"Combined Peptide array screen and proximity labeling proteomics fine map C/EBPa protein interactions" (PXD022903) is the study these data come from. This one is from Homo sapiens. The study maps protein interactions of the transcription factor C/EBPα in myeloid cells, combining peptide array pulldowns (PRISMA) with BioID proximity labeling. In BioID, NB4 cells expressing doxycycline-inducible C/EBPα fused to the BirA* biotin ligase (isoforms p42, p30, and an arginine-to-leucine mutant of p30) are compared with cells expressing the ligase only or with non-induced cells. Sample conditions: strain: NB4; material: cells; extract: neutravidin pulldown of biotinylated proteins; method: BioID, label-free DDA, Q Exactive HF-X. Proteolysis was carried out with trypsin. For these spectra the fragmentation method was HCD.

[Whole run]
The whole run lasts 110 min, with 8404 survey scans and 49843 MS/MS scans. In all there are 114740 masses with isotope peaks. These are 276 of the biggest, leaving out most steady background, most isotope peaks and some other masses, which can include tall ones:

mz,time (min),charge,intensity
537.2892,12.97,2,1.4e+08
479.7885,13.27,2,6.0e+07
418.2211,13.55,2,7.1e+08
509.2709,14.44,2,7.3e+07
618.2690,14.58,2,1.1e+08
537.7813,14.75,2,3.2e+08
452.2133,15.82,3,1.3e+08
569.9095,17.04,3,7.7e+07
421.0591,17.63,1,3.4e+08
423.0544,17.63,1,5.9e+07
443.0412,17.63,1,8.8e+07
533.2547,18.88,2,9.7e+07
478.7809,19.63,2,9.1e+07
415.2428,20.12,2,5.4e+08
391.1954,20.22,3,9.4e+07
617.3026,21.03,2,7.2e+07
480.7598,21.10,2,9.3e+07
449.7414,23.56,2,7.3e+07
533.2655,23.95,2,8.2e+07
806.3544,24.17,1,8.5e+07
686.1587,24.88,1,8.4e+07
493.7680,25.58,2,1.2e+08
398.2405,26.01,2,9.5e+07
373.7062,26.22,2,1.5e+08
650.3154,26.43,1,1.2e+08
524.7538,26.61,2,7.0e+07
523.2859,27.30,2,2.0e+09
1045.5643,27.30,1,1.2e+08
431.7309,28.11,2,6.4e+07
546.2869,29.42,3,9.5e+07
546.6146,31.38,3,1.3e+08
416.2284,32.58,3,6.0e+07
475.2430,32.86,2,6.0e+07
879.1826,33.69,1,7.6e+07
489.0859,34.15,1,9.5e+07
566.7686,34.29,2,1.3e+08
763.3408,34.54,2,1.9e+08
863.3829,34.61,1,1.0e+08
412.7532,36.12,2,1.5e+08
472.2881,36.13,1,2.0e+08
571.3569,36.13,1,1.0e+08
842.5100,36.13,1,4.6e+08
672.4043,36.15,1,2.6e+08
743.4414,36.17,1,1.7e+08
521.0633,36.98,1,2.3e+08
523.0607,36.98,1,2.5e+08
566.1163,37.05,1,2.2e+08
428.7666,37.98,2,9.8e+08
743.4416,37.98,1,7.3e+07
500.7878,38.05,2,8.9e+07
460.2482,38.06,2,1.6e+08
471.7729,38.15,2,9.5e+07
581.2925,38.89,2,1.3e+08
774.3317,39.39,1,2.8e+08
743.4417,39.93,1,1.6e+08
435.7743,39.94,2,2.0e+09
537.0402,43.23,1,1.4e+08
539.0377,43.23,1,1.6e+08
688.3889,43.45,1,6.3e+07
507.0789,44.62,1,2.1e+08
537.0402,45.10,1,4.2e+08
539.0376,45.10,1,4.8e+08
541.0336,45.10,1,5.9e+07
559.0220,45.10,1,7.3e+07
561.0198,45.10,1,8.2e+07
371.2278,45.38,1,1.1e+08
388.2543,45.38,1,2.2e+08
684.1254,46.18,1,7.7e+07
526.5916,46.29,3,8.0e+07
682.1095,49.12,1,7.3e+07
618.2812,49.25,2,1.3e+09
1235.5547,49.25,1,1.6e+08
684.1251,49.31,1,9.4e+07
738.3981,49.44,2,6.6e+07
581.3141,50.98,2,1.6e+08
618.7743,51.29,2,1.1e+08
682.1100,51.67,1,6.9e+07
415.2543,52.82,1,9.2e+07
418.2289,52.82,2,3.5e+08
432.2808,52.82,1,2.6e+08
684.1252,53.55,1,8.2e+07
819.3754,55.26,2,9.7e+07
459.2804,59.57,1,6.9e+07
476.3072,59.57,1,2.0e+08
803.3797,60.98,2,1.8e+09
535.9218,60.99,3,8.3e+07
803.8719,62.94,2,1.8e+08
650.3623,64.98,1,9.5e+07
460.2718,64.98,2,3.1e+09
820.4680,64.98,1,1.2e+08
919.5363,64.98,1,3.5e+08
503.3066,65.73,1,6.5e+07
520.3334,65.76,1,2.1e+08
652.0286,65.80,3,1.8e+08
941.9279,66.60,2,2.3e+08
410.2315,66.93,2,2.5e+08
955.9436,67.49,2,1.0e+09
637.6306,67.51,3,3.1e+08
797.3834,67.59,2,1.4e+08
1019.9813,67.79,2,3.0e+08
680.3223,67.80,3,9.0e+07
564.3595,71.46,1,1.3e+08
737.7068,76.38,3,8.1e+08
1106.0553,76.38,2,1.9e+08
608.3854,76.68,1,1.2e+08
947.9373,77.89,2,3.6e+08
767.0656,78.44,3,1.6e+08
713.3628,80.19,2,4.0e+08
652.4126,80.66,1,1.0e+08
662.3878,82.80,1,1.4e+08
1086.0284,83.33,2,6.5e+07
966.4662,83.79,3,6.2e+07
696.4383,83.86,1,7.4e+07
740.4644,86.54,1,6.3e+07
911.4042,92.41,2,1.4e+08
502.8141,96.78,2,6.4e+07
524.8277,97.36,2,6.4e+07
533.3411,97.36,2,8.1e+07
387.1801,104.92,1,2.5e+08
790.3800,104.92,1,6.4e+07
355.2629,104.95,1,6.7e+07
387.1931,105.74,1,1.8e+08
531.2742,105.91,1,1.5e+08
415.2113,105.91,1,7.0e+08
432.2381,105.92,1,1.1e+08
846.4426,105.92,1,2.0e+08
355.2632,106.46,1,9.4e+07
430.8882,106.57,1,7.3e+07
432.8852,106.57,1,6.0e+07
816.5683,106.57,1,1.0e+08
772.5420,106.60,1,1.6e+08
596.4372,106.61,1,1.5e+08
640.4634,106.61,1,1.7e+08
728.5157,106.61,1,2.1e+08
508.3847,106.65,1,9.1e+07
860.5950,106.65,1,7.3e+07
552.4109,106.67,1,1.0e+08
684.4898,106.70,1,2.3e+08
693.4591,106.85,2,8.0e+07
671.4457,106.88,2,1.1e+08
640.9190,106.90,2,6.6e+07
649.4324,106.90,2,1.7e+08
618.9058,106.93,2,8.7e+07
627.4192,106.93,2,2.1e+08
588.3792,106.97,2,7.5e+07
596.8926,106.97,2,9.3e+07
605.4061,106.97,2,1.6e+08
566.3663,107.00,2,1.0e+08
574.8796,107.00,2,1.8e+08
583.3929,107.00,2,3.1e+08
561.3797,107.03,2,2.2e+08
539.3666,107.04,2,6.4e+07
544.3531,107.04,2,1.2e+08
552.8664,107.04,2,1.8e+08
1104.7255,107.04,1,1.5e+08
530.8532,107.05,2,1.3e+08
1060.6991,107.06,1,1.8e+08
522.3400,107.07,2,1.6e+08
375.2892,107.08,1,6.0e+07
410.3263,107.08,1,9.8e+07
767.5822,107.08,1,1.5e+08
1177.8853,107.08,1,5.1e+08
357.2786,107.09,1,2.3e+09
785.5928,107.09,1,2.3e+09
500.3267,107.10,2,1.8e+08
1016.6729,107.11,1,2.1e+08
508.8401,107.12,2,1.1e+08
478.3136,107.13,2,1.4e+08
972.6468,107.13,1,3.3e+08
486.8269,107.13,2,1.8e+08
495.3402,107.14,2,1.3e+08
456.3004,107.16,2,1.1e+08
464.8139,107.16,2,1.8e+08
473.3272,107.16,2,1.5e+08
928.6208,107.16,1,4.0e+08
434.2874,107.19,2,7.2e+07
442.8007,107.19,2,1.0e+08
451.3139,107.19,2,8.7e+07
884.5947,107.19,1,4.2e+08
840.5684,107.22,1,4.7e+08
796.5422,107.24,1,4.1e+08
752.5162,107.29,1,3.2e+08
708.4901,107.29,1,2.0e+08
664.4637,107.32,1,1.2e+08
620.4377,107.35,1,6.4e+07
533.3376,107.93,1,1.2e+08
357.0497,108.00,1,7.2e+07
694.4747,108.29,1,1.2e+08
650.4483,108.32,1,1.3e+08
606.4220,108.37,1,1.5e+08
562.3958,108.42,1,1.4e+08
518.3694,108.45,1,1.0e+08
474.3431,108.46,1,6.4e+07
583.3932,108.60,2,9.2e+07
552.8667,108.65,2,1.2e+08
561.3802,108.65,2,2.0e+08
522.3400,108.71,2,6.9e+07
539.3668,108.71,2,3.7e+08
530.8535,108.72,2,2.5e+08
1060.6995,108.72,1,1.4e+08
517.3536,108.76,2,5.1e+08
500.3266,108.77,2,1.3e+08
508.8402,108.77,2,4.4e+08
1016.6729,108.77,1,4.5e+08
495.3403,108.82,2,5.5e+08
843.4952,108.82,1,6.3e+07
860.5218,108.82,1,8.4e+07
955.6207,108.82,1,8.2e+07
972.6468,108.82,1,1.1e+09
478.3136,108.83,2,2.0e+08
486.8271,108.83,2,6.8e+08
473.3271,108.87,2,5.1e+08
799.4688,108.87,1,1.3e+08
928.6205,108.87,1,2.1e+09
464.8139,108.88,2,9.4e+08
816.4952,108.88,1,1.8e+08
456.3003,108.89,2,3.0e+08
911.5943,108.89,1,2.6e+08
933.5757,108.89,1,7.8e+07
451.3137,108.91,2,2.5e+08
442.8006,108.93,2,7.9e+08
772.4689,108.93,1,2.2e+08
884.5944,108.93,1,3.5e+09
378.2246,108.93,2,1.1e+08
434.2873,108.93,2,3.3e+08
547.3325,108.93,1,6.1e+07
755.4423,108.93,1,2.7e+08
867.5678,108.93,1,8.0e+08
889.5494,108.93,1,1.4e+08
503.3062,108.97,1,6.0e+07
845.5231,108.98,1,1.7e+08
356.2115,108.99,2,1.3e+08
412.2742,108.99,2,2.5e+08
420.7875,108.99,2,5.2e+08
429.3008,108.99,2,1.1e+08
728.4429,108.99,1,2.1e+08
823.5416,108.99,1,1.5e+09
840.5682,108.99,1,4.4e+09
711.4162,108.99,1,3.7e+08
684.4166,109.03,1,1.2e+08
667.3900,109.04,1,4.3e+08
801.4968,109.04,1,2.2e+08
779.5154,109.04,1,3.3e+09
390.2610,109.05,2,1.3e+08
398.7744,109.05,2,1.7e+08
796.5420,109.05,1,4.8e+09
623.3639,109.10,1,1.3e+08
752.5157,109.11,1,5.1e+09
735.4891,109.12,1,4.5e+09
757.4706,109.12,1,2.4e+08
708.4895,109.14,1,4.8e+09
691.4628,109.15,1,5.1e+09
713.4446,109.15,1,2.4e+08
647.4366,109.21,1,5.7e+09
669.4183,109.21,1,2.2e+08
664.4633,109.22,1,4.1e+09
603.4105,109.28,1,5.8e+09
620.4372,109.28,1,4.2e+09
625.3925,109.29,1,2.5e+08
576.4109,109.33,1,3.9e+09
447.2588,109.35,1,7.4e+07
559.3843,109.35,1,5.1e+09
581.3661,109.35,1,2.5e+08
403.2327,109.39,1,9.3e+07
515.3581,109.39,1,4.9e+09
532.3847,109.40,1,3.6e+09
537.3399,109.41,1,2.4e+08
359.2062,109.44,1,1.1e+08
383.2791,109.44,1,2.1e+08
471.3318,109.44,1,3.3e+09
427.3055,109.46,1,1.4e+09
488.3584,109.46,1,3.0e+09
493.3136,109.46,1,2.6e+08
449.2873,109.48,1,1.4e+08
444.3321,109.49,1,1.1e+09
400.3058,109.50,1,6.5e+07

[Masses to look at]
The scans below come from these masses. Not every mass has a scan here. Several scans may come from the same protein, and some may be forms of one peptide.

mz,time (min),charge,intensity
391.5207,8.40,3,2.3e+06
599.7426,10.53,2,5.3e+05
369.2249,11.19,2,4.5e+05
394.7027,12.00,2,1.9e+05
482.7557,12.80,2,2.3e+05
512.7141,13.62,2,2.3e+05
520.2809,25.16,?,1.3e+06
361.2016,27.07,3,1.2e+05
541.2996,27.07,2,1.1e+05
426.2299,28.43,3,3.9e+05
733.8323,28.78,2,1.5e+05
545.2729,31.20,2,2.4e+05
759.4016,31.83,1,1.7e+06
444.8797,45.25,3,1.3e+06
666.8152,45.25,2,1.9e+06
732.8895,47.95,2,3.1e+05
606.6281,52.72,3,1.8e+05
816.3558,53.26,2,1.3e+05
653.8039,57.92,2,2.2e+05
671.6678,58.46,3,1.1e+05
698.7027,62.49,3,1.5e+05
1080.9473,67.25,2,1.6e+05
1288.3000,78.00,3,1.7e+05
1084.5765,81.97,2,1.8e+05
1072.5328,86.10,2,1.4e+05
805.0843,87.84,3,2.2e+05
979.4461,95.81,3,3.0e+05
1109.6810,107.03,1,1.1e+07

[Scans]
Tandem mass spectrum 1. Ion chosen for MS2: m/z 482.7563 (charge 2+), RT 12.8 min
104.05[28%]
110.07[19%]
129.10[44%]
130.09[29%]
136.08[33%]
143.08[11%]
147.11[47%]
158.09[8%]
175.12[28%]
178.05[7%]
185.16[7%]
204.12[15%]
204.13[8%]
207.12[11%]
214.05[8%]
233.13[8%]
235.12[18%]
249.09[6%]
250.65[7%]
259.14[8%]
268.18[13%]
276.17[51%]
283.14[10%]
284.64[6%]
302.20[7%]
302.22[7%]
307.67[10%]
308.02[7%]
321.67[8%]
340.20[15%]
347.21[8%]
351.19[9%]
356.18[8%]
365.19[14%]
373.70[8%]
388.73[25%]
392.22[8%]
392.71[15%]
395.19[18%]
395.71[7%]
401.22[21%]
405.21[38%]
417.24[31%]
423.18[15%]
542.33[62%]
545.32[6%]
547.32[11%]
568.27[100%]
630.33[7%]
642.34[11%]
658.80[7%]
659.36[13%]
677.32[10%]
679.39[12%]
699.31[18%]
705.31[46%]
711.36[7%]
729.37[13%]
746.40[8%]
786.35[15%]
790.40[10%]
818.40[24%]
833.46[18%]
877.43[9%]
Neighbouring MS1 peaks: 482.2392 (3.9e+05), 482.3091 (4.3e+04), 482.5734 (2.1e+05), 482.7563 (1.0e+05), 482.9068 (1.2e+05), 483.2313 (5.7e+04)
Call: MGPHPNAIK
Probability correct: 0.99
Protein: Homeobox protein Hox-A13 (HOXA13, P31271)
Peaks accounted for: 104.05: immonium M, 110.07: immonium H, 129.10: y1-H2O, 130.09: y1-NH3, 147.11: y1, 283.14: int. PNA, 340.20: y6 2+, 388.73: y7 2+, 395.19: a4, 417.24: y8 2+, 423.18: b4, 542.33: y5, 630.33: int. PHPNAI, 677.32: a7, 679.39: y6, 705.31: b7, 790.40: a8, 818.40: b8, 833.46: y8

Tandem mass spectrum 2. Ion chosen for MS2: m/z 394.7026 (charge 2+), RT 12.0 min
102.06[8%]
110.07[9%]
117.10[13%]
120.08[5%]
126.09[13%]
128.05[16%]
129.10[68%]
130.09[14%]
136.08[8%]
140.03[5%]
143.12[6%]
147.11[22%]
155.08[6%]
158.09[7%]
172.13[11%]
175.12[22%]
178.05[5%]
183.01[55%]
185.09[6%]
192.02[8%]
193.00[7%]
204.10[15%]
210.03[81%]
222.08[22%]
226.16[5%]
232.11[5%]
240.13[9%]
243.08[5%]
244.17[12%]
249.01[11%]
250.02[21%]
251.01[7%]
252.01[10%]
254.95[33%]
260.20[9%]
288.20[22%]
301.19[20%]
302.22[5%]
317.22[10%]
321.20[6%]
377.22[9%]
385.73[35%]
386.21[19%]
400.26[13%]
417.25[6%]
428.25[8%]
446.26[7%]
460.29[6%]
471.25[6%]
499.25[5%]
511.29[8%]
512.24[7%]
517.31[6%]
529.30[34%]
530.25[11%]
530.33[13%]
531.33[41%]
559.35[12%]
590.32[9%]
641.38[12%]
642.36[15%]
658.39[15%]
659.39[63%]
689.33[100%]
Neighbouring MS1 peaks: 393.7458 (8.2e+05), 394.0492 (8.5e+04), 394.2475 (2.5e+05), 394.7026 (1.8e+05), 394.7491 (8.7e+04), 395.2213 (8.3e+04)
Call: VC(cam)EVGPK
Probability correct: 0.99
Protein: Forkhead box protein K1 (FOXK1, P85037)
Peaks accounted for: 102.06: immonium E, 129.10: y1-H2O, 130.09: y1-NH3, 147.11: y1, 226.16: y2-H2O, 232.11: a2, 244.17: y2, 301.19: y3, 400.26: y4, 511.29: y5-H2O, 529.30: y5, 689.33: y6

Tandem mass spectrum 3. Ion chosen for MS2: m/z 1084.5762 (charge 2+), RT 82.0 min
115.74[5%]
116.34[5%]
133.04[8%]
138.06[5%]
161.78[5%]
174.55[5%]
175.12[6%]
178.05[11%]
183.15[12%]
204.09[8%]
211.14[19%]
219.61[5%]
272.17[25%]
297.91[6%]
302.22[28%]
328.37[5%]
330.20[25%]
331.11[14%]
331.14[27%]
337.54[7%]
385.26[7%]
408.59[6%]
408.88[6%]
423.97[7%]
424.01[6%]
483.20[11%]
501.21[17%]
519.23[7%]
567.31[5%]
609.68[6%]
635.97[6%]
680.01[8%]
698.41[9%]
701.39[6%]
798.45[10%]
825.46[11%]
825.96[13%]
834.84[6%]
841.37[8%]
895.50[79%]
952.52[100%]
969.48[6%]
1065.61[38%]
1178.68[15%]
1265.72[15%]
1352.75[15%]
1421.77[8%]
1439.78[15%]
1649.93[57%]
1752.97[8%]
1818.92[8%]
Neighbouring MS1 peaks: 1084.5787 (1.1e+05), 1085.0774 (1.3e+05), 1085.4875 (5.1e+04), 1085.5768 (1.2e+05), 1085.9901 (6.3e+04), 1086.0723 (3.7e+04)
Call: AVC(cam)STPLSSSLLGPPGTSALPR
Probability correct: 0.99
Protein: Protein AF-17 (MLLT6, P55198)
Peaks accounted for: 133.04: immonium C(cam), 175.12: y1, 183.15: int. PL-CO, 211.14: int. PL, 272.17: y2, 331.14: b3, 385.26: y3, 501.21: b5-H2O, 519.23: b5, 701.39: y7, 798.45: y8, 825.46: y17 2+, 825.96: y17 2+ M+1, 895.50: y9, 952.52: y10, 1065.61: y11, 1178.68: y12, 1265.72: y13, 1352.75: y14, 1421.77: y15-H2O, 1439.78: y15, 1649.93: y17

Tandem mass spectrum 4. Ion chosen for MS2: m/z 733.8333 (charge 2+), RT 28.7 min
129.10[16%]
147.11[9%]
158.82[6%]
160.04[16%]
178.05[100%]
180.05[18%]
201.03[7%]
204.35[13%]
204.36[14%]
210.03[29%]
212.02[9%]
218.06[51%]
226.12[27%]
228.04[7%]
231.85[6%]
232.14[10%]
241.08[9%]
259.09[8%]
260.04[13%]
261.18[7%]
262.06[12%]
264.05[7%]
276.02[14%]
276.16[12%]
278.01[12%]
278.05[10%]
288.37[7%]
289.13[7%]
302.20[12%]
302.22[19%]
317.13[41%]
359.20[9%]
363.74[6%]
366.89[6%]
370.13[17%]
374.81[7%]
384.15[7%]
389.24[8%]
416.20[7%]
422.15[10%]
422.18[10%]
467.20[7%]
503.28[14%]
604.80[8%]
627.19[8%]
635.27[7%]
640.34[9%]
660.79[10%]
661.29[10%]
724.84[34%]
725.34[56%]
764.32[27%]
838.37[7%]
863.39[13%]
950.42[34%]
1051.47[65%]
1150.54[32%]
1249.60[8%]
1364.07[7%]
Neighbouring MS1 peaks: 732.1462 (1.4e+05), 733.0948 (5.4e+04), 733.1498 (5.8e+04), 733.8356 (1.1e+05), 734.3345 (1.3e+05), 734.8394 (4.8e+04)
Call: GC(cam)VVTSVESNSN(deam)GR
Probability correct: 0.75
Other contenders: GC(cam)VVTSVESN(deam)SNGR [0.20]
The peaks do not settle the modification site.
Protein: Pleckstrin (PLEK, P08567)
Peaks accounted for (top candidate): 218.06: b2, 232.14: y2, 289.13: a3, 317.13: b3, 416.20: b4, 467.20: y9-NH3 2+, 635.27: y6, 764.32: y7, 863.39: y8, 950.42: y9, 1051.47: y10, 1150.54: y11, 1249.60: y12

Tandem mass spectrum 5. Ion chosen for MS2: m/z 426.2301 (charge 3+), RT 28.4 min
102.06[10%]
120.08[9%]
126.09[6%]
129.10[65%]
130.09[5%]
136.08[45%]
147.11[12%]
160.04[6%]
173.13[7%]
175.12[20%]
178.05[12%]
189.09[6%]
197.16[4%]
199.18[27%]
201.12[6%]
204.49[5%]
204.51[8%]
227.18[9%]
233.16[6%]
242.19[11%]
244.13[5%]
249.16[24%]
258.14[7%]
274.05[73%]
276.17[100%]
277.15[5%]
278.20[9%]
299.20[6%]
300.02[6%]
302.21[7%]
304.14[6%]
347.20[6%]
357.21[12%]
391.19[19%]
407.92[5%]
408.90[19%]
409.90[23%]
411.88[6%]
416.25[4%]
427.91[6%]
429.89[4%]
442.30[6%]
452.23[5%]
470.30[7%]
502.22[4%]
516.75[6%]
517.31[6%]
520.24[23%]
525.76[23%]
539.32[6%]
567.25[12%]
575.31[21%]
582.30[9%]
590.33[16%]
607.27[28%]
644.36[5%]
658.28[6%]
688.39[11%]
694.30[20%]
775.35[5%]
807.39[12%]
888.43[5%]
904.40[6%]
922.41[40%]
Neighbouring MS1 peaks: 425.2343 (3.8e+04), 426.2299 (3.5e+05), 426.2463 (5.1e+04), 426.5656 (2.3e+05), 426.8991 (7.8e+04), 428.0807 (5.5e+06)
Call: ILKDLSSEDTR
Probability correct: 0.99
Protein: Cyclic AMP-dependent transcription factor ATF-1 (ATF1, P18846)
Peaks accounted for: 102.06: immonium E, 175.12: y1, 199.18: a2, 227.18: b2, 276.17: y2, 304.14: y5 2+, 357.21: int. LKD, 391.19: y3, 442.30: a4, 470.30: b4, 502.22: y4-H2O, 516.75: y9-H2O 2+, 520.24: y4, 525.76: y9 2+, 582.30: y10 2+, 607.27: y5, 694.30: y6, 807.39: y7, 904.40: y8-H2O, 922.41: y8

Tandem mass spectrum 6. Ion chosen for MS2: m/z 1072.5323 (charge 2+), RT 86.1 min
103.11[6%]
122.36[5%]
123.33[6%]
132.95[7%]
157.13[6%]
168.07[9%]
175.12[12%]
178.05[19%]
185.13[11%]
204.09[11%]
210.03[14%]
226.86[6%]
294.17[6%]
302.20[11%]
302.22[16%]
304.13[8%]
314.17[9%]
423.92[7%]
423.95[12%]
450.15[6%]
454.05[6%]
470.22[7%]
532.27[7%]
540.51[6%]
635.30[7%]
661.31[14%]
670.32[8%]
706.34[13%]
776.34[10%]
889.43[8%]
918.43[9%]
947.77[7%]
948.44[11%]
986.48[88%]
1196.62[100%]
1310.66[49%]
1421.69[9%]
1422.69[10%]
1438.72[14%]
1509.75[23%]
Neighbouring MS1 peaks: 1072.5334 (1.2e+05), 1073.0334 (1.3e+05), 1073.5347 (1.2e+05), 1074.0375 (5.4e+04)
Call: ALESSFAQNPLPLDEELDR
Probability correct: 0.99
Protein: Zinc fingers and homeoboxes protein 3 (ZHX3, Q9H4I2)
Peaks accounted for: 157.13: a2, 175.12: y1, 185.13: b2, 314.17: b3, 470.22: b5-H2O, 532.27: y4, 635.30: b6, 661.31: y5, 706.34: b7, 776.34: y6, 889.43: y7, 948.44: b9, 986.48: y8, 1196.62: y10, 1310.66: y11, 1421.69: y12-NH3, 1422.69: y12-NH3 M+1, 1438.72: y12, 1509.75: y13

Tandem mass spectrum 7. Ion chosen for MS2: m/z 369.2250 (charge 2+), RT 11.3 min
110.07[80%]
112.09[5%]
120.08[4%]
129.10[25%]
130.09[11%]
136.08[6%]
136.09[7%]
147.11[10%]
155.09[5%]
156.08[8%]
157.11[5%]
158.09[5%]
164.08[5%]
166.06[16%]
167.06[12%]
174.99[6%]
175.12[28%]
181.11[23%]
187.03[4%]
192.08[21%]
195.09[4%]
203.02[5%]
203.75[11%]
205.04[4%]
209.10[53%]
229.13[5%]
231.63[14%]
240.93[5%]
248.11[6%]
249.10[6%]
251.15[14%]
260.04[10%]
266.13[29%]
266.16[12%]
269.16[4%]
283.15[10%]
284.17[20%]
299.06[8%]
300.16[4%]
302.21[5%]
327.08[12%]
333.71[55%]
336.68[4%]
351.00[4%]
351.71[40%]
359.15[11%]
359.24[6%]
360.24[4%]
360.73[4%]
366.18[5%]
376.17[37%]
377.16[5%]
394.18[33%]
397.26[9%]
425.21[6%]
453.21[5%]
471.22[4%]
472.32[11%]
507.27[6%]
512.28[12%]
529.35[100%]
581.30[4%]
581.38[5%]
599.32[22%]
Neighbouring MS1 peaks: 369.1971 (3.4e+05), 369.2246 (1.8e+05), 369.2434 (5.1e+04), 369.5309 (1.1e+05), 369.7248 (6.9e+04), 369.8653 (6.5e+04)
Call: AHGILAR
Probability correct: 0.99
Protein: Cyclic AMP-dependent transcription factor ATF-1 (ATF1, P18846)
Peaks accounted for: 110.07: immonium H, 112.09: immonium R-NH3, 157.11: y1-H2O, 158.09: y1-NH3, 175.12: y1, 181.11: a2, 195.09: int. HG, 209.10: b2, 229.13: y2-NH3, 248.11: b3-H2O, 266.13: b3, 333.71: y6 2+, 359.24: y3, 472.32: y4, 529.35: y5

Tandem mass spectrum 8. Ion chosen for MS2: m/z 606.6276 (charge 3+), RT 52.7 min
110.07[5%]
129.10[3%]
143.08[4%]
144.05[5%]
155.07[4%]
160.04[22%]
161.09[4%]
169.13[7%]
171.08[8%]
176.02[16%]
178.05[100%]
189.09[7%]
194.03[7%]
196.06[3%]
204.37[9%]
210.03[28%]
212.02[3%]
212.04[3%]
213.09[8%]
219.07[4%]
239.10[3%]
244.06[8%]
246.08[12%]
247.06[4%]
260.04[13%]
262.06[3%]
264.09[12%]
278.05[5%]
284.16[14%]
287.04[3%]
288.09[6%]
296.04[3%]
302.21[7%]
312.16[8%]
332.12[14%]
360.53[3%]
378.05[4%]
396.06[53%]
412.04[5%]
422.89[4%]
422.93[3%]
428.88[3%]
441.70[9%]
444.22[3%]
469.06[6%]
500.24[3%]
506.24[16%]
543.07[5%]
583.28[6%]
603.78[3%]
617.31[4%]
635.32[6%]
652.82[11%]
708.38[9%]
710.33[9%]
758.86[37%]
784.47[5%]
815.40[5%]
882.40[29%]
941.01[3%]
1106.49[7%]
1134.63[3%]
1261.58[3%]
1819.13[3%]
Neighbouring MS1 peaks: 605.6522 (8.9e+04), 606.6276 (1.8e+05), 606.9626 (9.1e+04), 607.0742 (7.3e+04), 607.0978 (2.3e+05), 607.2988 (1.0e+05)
Call: STLPDVVSHPSDASSYR
Probability correct: 0.90
Protein: Homeobox protein Hox-A13 (HOXA13, P31271)
Peaks accounted for: 110.07: immonium H, 161.09: a2, 171.08: b2-H2O, 189.09: b2, 284.16: b3-H2O, 312.16: int. PDV, 441.70: y8 2+, 506.24: y14 3+, 583.28: y5, 635.32: int. PDVVSH, 652.82: y12 2+, 710.33: y13 2+, 758.86: y14 2+, 815.40: y15 2+, 882.40: y8, 1106.49: y10

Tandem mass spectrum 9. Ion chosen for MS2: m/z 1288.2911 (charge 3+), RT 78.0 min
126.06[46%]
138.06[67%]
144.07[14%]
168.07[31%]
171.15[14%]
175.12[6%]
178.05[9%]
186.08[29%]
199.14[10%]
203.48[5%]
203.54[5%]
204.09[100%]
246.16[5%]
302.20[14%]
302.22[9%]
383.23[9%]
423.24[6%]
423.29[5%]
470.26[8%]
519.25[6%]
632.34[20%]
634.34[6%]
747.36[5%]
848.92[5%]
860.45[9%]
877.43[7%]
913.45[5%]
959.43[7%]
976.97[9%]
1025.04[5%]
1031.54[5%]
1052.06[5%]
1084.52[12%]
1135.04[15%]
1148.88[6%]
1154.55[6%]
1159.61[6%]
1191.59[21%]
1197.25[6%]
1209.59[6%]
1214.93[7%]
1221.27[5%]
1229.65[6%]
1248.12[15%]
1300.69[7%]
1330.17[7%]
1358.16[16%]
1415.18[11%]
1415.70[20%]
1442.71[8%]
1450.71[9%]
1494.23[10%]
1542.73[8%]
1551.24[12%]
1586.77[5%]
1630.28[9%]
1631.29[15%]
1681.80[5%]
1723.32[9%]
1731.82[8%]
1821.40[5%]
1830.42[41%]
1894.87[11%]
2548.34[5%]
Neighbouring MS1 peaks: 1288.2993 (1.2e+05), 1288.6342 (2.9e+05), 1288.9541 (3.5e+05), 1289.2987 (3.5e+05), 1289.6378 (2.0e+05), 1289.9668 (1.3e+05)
Call: VVTTSANSANGYILTSQGAAGGSHDAAGAAVLDLGSEAR + O-linked sugar of composition HexNAc1 (+203.079 Da) (site open)
Probability correct: 0.90
Protein: Forkhead box protein K1 (FOXK1, P85037)
Peaks accounted for: 138.06: oxonium HexNAc fragment, 144.07: oxonium HexNAc fragment, 168.07: oxonium HexNAc-2H2O, 171.15: a2, 175.12: y1, 186.08: oxonium HexNAc-H2O, 199.14: b2, 204.09: oxonium HexNAc, 246.16: y2, 383.23: b4-H2O, 470.26: b5-H2O, 519.25: y5, 632.34: y6, 747.36: y7, 848.92: y18 2+, 860.45: y8, 877.43: y19 2+, 976.97: y22 2+, 1084.52: y24 2+, 1135.04: y25 2+, 1154.55: y37 3+, 1191.59: y26 2+, 1229.65: y13, 1248.12: y27 2+, 1300.69: y14, 1358.16: y29 2+, 1415.18: y30 2+, 1415.70: y15, 1450.71: y31 2+, 1494.23: y32 2+, 1542.73: y33-NH3 2+, 1551.24: y33 2+, 1586.77: y34 2+, 1630.28: y35 2+, 1830.42: Y0 2+

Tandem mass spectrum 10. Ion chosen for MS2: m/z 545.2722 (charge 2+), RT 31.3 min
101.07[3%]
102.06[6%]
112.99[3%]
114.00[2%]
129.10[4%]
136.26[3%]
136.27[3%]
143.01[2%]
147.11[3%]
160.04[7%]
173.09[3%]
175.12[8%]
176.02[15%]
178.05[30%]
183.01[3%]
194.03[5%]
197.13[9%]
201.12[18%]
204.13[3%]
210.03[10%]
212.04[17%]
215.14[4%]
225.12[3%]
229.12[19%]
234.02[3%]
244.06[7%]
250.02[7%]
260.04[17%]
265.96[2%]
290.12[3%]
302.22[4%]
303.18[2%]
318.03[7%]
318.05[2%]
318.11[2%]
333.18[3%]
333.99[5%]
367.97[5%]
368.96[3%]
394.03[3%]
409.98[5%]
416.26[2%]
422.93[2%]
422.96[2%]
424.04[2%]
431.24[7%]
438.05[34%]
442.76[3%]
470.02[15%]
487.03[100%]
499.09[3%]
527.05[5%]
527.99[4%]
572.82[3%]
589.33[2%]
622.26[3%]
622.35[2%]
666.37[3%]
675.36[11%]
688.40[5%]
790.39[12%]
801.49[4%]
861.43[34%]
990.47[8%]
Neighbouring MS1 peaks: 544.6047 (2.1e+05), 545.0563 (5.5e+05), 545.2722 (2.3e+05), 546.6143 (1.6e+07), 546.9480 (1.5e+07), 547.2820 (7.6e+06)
Call: VEADMIQQR
Probability correct: 0.99
Protein: Small ribosomal subunit protein uS5m (MRPS5, P82675)
Peaks accounted for: 101.07: immonium Q, 102.06: immonium E, 175.12: y1, 201.12: a2, 229.12: b2, 303.18: y2, 318.11: int. ADM, 431.24: y3, 675.36: y5, 790.39: y6, 861.43: y7, 990.47: y8

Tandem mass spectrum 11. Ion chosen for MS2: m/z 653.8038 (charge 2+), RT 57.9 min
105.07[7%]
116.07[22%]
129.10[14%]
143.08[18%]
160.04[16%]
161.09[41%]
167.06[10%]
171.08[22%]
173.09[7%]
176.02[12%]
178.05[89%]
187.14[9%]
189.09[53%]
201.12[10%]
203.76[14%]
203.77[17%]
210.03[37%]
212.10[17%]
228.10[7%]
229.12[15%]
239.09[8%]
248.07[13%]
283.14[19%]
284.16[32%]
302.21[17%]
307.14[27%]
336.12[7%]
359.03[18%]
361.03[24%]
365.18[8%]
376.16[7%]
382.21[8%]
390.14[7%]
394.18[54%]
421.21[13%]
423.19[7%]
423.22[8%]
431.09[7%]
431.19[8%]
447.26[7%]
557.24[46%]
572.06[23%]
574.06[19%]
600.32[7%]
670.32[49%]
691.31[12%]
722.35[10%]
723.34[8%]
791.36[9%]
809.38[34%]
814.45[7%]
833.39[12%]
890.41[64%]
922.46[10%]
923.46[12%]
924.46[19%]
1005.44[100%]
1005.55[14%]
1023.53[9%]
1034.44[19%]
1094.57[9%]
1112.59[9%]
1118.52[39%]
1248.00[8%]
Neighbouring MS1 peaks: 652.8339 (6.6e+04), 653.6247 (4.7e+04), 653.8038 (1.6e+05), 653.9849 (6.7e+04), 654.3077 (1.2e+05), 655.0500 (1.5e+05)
Call: STLDGYLYSC(cam)K
Probability correct: 0.99
Protein: Zinc fingers and homeoboxes protein 3 (ZHX3, Q9H4I2)
Peaks accounted for: 129.10: y1-H2O, 161.09: a2, 171.08: b2-H2O, 189.09: b2, 201.12: int. LD-CO, 229.12: int. LD, 248.07: int. SC(cam), 284.16: b3-H2O, 307.14: y2, 336.12: int. DGY, 376.16: y3-H2O, 394.18: y3, 557.24: y4, 670.32: y5, 833.39: y6, 890.41: y7, 1005.44: y8, 1118.52: y9

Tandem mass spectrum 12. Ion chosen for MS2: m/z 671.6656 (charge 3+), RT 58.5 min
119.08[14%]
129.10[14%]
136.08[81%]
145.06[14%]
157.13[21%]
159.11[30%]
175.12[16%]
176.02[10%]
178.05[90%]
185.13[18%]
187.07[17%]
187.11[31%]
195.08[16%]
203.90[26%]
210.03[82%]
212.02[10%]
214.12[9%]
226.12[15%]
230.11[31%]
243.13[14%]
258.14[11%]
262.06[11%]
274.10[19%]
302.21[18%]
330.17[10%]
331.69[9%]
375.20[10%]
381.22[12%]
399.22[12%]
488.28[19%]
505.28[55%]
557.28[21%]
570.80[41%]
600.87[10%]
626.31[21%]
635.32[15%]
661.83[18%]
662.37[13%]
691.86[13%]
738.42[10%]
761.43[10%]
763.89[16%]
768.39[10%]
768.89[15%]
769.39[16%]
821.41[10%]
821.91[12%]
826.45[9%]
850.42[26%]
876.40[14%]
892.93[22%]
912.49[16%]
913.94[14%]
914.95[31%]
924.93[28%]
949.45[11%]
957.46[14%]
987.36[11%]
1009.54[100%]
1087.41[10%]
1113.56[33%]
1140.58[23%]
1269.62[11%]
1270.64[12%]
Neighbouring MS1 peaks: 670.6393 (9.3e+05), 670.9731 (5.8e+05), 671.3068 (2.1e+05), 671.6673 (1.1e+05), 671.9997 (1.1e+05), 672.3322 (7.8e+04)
Call: VSGENGSLEMPSSHILAER
Probability correct: 0.99
Protein: Zinc fingers and homeoboxes protein 3 (ZHX3, Q9H4I2)
Peaks accounted for: 159.11: a2, 175.12: y1, 187.11: b2, 226.12: b3-H2O, 258.14: int. GSL, 274.10: int. SGE, 330.17: int. SLE, 375.20: y3, 488.28: y4, 505.28: y9 2+, 570.80: y10 2+, 626.31: y11-H2O 2+, 635.32: y11 2+, 691.86: y12 2+, 738.42: y6, 763.89: y14 2+, 912.49: y8, 913.94: y17 2+, 957.46: y18 2+, 1009.54: y9, 1140.58: y10, 1269.62: y11

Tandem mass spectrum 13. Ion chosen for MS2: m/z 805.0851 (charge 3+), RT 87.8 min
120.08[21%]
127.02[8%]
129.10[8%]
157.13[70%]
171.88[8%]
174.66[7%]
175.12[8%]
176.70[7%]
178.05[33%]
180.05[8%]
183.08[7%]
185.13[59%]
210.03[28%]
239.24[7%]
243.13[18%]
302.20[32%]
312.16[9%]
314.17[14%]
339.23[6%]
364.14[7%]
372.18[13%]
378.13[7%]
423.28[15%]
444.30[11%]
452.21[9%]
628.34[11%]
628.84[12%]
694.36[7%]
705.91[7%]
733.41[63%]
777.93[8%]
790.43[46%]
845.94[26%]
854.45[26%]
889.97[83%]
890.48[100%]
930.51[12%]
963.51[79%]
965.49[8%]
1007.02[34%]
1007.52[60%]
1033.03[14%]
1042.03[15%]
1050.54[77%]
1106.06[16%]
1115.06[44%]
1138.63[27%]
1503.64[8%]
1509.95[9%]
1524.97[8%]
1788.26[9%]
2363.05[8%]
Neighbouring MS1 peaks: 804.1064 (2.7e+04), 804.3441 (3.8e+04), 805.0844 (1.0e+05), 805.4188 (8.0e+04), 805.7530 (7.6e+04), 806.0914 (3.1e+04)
Against scan 6, the neutral mass is about 269.18 Da heavier. Recurring here: scan 6's b2, b3 and y1. Moved by the same mass: that scan's y5 to 930.51 (y7 here).
Call: ALESSFAQNPLPLDEELDRLR
Probability correct: 0.99
Protein: Zinc fingers and homeoboxes protein 3 (ZHX3, Q9H4I2)
Peaks accounted for: 120.08: immonium F, 157.13: a2, 175.12: y1, 185.13: b2, 243.13: int. LE, 314.17: b3, 372.18: int. EEL, 444.30: y3, 628.34: y10 2+, 628.84: y10 2+ M+1, 733.41: y12 2+, 790.43: y13 2+, 845.94: y14-NH3 2+, 854.45: y14 2+, 889.97: y15 2+, 890.48: y15 2+ M+1, 930.51: y7, 963.51: y16 2+, 1007.02: y17 2+, 1007.52: y17 2+ M+1, 1042.03: y18-NH3 2+, 1050.54: y18 2+, 1106.06: y19-H2O 2+, 1115.06: y19 2+

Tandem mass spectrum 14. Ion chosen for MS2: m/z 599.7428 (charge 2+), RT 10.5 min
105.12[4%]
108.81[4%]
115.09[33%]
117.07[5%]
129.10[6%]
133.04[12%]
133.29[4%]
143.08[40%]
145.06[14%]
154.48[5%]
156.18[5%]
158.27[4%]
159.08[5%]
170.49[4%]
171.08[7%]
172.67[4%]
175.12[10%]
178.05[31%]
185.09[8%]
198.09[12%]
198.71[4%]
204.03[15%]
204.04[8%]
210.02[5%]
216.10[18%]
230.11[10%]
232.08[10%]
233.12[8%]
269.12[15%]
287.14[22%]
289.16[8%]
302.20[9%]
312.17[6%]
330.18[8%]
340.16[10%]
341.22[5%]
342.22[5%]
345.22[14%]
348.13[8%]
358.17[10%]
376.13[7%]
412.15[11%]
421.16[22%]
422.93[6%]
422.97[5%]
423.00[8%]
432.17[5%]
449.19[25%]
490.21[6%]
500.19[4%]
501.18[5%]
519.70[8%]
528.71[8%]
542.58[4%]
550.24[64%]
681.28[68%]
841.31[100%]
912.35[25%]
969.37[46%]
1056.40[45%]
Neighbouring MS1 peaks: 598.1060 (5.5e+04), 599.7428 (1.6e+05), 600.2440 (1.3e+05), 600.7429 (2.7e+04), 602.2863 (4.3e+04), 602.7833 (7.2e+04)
Call: AASGAC(cam)MTC(cam)NR
Probability correct: 0.99
Protein: Protein AF-17 (MLLT6, P55198)
Peaks accounted for: 115.09: a2, 117.07: int. SG-CO, 133.04: immonium C(cam), 143.08: b2, 145.06: int. SG, 159.08: int. AS, 175.12: y1, 198.09: int. ASG-H2O, 216.10: int. ASG, 230.11: b3, 232.08: int. AC(cam), 269.12: b4-H2O, 287.14: b4, 289.16: y2, 330.18: a5, 340.16: b5-H2O, 358.17: b5, 376.13: int. TC(cam)N, 412.15: y6-H2O 2+, 421.16: y6 2+, 432.17: y3-NH3, 449.19: y3, 500.19: b6-H2O, 519.70: y9-H2O 2+, 528.71: y9 2+, 550.24: y4, 681.28: y5, 841.31: y6, 912.35: y7, 969.37: y8, 1056.40: y9

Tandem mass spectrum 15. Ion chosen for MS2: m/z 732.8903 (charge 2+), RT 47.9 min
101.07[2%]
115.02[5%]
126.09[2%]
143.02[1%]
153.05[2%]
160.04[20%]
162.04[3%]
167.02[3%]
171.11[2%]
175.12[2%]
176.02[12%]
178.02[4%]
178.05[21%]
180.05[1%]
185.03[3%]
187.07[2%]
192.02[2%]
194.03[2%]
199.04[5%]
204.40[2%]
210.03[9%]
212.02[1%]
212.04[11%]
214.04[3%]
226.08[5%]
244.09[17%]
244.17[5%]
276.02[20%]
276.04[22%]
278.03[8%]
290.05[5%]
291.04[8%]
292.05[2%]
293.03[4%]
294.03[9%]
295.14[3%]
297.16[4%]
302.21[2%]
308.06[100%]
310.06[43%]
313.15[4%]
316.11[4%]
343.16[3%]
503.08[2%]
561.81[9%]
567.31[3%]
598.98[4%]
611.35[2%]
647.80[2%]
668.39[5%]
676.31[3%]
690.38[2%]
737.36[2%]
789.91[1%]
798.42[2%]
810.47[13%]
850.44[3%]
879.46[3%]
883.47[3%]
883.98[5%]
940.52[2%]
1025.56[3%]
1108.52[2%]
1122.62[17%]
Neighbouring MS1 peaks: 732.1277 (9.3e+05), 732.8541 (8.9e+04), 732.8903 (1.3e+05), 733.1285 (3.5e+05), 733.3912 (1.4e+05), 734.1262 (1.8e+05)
Call: ENVPSQPVGEALPK
Probability correct: 0.90
Protein: Zinc fingers and homeoboxes protein 3 (ZHX3, Q9H4I2)
Peaks accounted for: 101.07: immonium Q, 226.08: b2-H2O, 244.09: b2, 244.17: y2, 343.16: b3, 561.81: y11 2+, 611.35: y12 2+, 810.47: y8, 1025.56: y10, 1108.52: b11, 1122.62: y11

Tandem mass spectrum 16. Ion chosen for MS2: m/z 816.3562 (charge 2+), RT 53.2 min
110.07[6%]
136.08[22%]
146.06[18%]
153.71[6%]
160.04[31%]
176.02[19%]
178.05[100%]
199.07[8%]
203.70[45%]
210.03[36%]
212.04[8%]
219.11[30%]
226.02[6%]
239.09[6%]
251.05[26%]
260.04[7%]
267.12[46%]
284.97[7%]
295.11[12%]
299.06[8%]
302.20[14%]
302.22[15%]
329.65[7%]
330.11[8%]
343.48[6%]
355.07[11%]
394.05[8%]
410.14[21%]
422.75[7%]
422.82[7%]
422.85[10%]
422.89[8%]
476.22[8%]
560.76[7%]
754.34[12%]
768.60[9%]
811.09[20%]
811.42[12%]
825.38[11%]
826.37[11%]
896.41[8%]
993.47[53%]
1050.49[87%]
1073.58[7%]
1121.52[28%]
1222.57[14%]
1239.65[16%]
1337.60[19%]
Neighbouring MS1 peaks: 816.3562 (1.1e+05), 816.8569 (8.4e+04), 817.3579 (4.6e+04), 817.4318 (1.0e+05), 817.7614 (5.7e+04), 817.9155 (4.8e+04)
Call: YMDTAGPAAEEFSSR
Probability correct: 0.99
Protein: Homeobox protein Hox-A13 (HOXA13, P31271)
Peaks accounted for: 136.08: immonium Y, 267.12: a2, 295.11: b2, 410.14: b3, 754.34: y6, 825.38: y7, 896.41: y8, 993.47: y9, 1050.49: y10, 1121.52: y11, 1222.57: y12, 1337.60: y13

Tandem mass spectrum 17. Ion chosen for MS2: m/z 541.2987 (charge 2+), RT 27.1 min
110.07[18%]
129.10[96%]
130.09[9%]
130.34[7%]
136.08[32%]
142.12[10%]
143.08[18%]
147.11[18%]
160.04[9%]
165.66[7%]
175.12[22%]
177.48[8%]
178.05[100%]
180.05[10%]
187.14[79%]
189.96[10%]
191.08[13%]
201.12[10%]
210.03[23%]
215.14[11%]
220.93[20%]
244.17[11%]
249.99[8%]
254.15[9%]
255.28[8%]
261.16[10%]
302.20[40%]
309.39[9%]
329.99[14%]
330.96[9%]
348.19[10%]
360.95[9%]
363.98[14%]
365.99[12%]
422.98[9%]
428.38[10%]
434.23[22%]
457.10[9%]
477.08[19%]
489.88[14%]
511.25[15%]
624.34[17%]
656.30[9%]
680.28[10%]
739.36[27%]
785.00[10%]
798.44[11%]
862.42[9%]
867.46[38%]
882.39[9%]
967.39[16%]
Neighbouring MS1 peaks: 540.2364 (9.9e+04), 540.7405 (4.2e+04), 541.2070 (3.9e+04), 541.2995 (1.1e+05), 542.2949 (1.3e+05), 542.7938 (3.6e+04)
Call: TLKDLYSNK
Probability correct: 0.99
Protein: Cyclic AMP-dependent transcription factor ATF-1 (ATF1, P18846)
Peaks accounted for: 129.10: y1-H2O, 130.09: y1-NH3, 136.08: immonium Y, 147.11: y1, 187.14: a2, 215.14: b2, 261.16: y2, 348.19: y3, 434.23: y7 2+, 511.25: y4, 624.34: y5, 739.36: y6, 867.46: y7

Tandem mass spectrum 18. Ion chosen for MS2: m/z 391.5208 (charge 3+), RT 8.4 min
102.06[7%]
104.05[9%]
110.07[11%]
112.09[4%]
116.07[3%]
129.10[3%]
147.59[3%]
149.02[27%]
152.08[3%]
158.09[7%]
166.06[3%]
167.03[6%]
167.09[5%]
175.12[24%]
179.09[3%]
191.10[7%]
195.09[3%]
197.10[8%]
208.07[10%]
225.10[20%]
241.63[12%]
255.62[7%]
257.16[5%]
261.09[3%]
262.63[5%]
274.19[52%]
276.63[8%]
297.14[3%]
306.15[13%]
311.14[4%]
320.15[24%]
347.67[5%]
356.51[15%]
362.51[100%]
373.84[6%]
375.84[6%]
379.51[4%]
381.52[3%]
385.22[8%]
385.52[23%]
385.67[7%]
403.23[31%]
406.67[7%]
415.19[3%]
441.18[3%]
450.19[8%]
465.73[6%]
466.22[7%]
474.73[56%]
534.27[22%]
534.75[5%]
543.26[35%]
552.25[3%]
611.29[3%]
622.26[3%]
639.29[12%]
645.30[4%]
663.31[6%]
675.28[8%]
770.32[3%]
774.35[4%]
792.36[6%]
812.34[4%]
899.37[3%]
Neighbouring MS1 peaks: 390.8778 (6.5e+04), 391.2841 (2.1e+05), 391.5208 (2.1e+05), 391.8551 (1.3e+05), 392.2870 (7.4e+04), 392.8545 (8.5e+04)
Call: SHREEMEVR
Probability correct: 0.99
Protein: Core-binding factor subunit beta (CBFB, Q13951)
Peaks accounted for: 102.06: immonium E, 104.05: immonium M, 110.07: immonium H, 112.09: immonium R-NH3, 158.09: y1-NH3, 175.12: y1, 191.10: b3 2+, 197.10: a2, 225.10: b2, 255.62: b4 2+, 257.16: y2-NH3, 261.09: int. EM, 274.19: y2, 311.14: b5-H2O 2+, 320.15: b5 2+, 362.51: y8 3+, 385.22: y3-H2O, 385.52: precursor-H2O 3+, 385.67: b6 2+, 403.23: y3, 415.19: int. REE, 441.18: b7-H2O 2+, 450.19: b7 2+, 465.73: y7-H2O 2+, 466.22: y7-NH3 2+, 474.73: y7 2+, 534.27: y4, 534.75: y8-NH3 2+, 543.26: y8 2+, 552.25: int. HREE, 611.29: a5, 622.26: b5-NH3, 639.29: b5, 645.30: y5-H2O, 663.31: y5, 770.32: b6, 774.35: y6-H2O, 792.36: y6, 899.37: b7

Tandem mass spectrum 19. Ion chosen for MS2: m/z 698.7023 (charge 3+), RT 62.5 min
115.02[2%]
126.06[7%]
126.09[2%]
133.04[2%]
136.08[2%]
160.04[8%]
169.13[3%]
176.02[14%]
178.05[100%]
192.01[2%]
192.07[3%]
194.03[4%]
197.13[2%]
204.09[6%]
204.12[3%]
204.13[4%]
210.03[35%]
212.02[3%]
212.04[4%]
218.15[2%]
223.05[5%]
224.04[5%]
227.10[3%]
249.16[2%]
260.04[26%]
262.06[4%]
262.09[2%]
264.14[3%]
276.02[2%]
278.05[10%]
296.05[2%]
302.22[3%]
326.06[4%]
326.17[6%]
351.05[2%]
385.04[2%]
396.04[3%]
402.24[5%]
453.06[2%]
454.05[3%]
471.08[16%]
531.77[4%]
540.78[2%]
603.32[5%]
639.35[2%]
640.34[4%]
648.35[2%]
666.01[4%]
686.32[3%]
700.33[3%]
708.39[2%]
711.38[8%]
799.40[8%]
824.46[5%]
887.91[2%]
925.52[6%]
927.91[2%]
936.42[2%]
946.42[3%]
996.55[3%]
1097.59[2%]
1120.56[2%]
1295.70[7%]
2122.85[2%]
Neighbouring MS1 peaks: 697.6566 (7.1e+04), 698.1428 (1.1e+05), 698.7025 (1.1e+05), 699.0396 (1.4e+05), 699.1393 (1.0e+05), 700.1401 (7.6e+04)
Call: VPEVTC(cam)IPTTATLATHPSAK
Probability correct: 0.99
Protein: Zinc fingers and homeoboxes protein 3 (ZHX3, Q9H4I2)
Peaks accounted for: 133.04: immonium C(cam), 169.13: a2, 197.13: b2, 218.15: y2, 326.17: b3, 402.24: y4, 639.35: y13-H2O 2+, 640.34: y6, 648.35: y13 2+, 686.32: b6, 711.38: y7, 799.40: b7, 824.46: y8, 925.52: y9, 996.55: y10, 1097.59: y11, 1295.70: y13

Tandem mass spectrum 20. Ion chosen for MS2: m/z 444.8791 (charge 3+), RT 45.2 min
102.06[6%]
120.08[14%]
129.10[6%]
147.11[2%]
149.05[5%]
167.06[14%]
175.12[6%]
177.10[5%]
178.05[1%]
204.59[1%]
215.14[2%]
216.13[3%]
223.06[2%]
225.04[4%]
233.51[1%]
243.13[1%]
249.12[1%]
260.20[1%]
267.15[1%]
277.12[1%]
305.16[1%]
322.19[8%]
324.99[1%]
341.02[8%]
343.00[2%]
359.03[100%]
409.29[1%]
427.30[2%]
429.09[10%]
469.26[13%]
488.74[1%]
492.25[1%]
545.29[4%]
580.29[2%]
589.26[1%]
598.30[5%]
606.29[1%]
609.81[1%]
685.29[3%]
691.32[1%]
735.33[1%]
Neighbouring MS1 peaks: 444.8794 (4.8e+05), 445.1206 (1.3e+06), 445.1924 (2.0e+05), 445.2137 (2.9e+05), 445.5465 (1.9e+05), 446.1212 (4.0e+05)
Call: SKFENEEFFR
Probability correct: 0.99
Protein: Core-binding factor subunit beta (CBFB, Q13951)
Peaks accounted for: 102.06: immonium E, 120.08: immonium F, 175.12: y1, 216.13: b2, 305.16: y2-NH3, 322.19: y2, 469.26: y3, 492.25: b4, 580.29: y4-H2O, 589.26: b5-NH3, 598.30: y4, 606.29: b5, 735.33: b6

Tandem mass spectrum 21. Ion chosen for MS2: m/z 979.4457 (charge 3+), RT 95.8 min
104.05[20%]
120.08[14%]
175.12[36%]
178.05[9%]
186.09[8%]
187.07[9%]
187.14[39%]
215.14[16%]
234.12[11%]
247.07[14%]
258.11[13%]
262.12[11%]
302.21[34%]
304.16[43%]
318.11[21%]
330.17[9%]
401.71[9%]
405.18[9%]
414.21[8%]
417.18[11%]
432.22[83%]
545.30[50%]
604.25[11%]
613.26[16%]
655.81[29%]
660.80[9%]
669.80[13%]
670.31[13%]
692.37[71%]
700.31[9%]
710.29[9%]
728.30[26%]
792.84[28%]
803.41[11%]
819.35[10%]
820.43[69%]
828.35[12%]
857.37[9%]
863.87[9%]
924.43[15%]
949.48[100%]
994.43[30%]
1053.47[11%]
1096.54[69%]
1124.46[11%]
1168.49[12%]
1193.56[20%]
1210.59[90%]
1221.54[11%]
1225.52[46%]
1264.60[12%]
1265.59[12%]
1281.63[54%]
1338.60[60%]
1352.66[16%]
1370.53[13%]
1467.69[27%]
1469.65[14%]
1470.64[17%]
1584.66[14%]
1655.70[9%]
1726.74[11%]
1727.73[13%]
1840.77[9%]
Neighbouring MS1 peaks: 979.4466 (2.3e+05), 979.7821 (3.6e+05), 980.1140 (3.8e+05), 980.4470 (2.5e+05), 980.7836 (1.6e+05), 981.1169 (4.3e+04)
Call: TLDC(cam)THPVEDGIMDAANFEQFLQER
Probability correct: 0.99
Protein: Large ribosomal subunit protein eL22 (RPL22, P35268)
Peaks accounted for: 104.05: immonium M, 120.08: immonium F, 175.12: y1, 186.09: int. AN, 187.07: int. DA, 187.14: a2, 215.14: b2, 234.12: int. NF-CO, 247.07: int. MD, 258.11: int. EQ, 262.12: int. NF, 304.16: y2, 318.11: int. MDA, 330.17: b3, 401.71: y6-H2O 2+, 405.18: int. FEQ, 414.21: y3-H2O, 417.18: int. DGIM, 432.22: y3, 545.30: y4, 604.25: b11-H2O 2+, 613.26: b11 2+, 660.80: b12-H2O 2+, 669.80: b12 2+, 670.31: b12 2+ M+1, 692.37: y5, 700.31: a6, 710.29: b6-H2O, 728.30: b6, 792.84: b14 2+, 803.41: y6-NH3, 819.35: b15-H2O 2+, 820.43: y6, 828.35: b15 2+, 863.87: b16 2+, 924.43: b8, 949.48: y7, 994.43: b18 2+, 1053.47: b9, 1096.54: y8, 1168.49: b10, 1193.56: y9-NH3, 1210.59: y9, 1225.52: b11, 1264.60: y10-NH3, 1281.63: y10, 1338.60: b12, 1352.66: y11, 1467.69: y12, 1469.65: b13, 1584.66: b14, 1655.70: b15, 1726.74: b16, 1727.73: b16 M+1, 1840.77: b17

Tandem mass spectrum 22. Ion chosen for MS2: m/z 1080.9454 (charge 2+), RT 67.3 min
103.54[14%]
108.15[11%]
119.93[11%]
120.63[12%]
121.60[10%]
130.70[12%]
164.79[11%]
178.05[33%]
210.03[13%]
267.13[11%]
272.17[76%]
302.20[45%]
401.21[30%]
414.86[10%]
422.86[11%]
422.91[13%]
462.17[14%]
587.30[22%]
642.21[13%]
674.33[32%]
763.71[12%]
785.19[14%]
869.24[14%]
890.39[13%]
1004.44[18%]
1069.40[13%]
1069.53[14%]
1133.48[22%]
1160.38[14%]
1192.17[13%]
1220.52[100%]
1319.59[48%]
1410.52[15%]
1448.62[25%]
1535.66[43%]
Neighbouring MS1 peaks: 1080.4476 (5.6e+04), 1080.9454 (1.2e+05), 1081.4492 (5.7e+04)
Call: GMGDTYSEVSENSESWEPR at M+1
Probability correct: 0.99
Protein: Zinc fingers and homeoboxes protein 3 (ZHX3, Q9H4I2)
Peaks accounted for: 272.17: y2, 401.21: y3, 462.17: b5, 587.30: y4, 674.33: y5, 890.39: y7, 1004.44: y8, 1133.48: y9, 1220.52: y10, 1319.59: y11, 1448.62: y12, 1535.66: y13

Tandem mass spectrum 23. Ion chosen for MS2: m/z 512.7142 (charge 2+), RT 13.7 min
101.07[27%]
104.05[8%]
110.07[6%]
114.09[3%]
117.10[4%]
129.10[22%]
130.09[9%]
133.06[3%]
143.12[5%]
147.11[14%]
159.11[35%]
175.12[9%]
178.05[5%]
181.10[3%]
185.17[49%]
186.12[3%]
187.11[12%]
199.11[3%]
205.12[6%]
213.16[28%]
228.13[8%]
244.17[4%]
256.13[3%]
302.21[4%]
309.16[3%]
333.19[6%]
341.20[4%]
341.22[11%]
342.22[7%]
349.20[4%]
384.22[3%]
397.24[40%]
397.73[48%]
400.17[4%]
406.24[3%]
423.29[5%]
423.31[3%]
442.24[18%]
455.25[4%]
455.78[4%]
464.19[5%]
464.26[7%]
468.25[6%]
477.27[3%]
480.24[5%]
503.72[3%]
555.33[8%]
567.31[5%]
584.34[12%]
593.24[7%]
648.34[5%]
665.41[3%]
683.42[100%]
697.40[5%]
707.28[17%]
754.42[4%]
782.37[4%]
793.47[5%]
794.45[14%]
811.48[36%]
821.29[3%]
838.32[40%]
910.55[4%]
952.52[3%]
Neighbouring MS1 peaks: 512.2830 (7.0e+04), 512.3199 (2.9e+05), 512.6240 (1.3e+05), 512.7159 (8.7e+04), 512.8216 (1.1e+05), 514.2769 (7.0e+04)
Call: SVMNEC(cam)ER
Probability correct: 0.99
Protein: KAT8 regulatory NSL complex subunit 3 (KANSL3, Q9P2N6)
Peaks accounted for: 104.05: immonium M, 159.11: a2, 175.12: y1, 187.11: b2, 464.19: y3, 593.24: y4, 707.28: y5, 821.29: y6-NH3, 838.32: y6

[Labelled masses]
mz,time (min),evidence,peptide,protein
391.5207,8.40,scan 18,SHREEMEVR,CBFB
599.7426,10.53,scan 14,AASGAC(cam)MTC(cam)NR,MLLT6
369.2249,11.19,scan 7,AHGILAR,ATF1
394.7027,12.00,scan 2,VC(cam)EVGPK,FOXK1
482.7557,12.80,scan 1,MGPHPNAIK,HOXA13
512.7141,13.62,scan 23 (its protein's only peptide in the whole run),SVMNEC(cam)ER,KANSL3 (rests on one peptide)
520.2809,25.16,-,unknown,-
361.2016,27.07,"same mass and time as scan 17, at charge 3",TLKDLYSNK,ATF1
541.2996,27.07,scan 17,TLKDLYSNK,ATF1
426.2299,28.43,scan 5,ILKDLSSEDTR,ATF1
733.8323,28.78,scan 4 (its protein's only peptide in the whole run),GC(cam)VVTSVESNSN(deam)GR (site uncertain),PLEK (rests on one peptide)
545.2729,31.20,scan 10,VEADMIQQR,MRPS5
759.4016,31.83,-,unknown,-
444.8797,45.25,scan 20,SKFENEEFFR,CBFB
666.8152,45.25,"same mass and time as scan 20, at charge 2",SKFENEEFFR,CBFB
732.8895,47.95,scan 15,ENVPSQPVGEALPK,ZHX3
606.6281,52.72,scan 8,STLPDVVSHPSDASSYR,HOXA13
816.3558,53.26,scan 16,YMDTAGPAAEEFSSR,HOXA13
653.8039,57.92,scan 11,STLDGYLYSC(cam)K,ZHX3
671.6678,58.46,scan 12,VSGENGSLEMPSSHILAER,ZHX3
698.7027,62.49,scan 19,VPEVTC(cam)IPTTATLATHPSAK,ZHX3
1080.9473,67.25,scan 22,GMGDTYSEVSENSESWEPR at M+1,ZHX3
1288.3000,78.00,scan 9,VVTTSANSANGYILTSQGAAGGSHDAAGAAVLDLGSEAR with O-linked sugar of composition HexNAc1 (+203.079 Da); the site is not settled,FOXK1
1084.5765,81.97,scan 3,AVC(cam)STPLSSSLLGPPGTSALPR,MLLT6
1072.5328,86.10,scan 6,ALESSFAQNPLPLDEELDR,ZHX3
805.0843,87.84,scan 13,ALESSFAQNPLPLDEELDRLR,ZHX3
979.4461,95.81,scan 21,TLDC(cam)THPVEDGIMDAANFEQFLQER,RPL22
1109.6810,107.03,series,"probably a PEG-type polymer or detergent, one of a series 44.026 Da apart in neutral mass",-

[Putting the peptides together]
- Scans 1, 8 and 16: 3 peptides of Homeobox protein Hox-A13 (HOXA13, P31271). These scans cover residues 184-192, 210-224 and 304-320 of its 388 residues.
- Scans 2 and 9: 2 peptides of Forkhead box protein K1 (FOXK1, P85037). These scans cover residues 527-565 and 664-670 of its 733 residues.
- Scans 3 and 14: 2 peptides of Protein AF-17 (MLLT6, P55198). These scans cover residues 132-142 and 569-590 of its 1093 residues.
- Scans 5, 7 and 17: 3 peptides of Cyclic AMP-dependent transcription factor ATF-1 (ATF1, P18846). These scans cover residues 54-60, 67-77 and 261-269 of its 271 residues.
- Scans 6, 11, 12, 13, 15, 19 and 22: 7 peptides of Zinc fingers and homeoboxes protein 3 (ZHX3, Q9H4I2). These scans cover residues 70-80, 204-217, 582-601, 626-646, 702-720 and 915-933 of its 956 residues.
- Scans 18 and 20: 2 peptides of Core-binding factor subunit beta (CBFB, Q13951). These scans cover residues 10-19 and 159-167 of its 182 residues.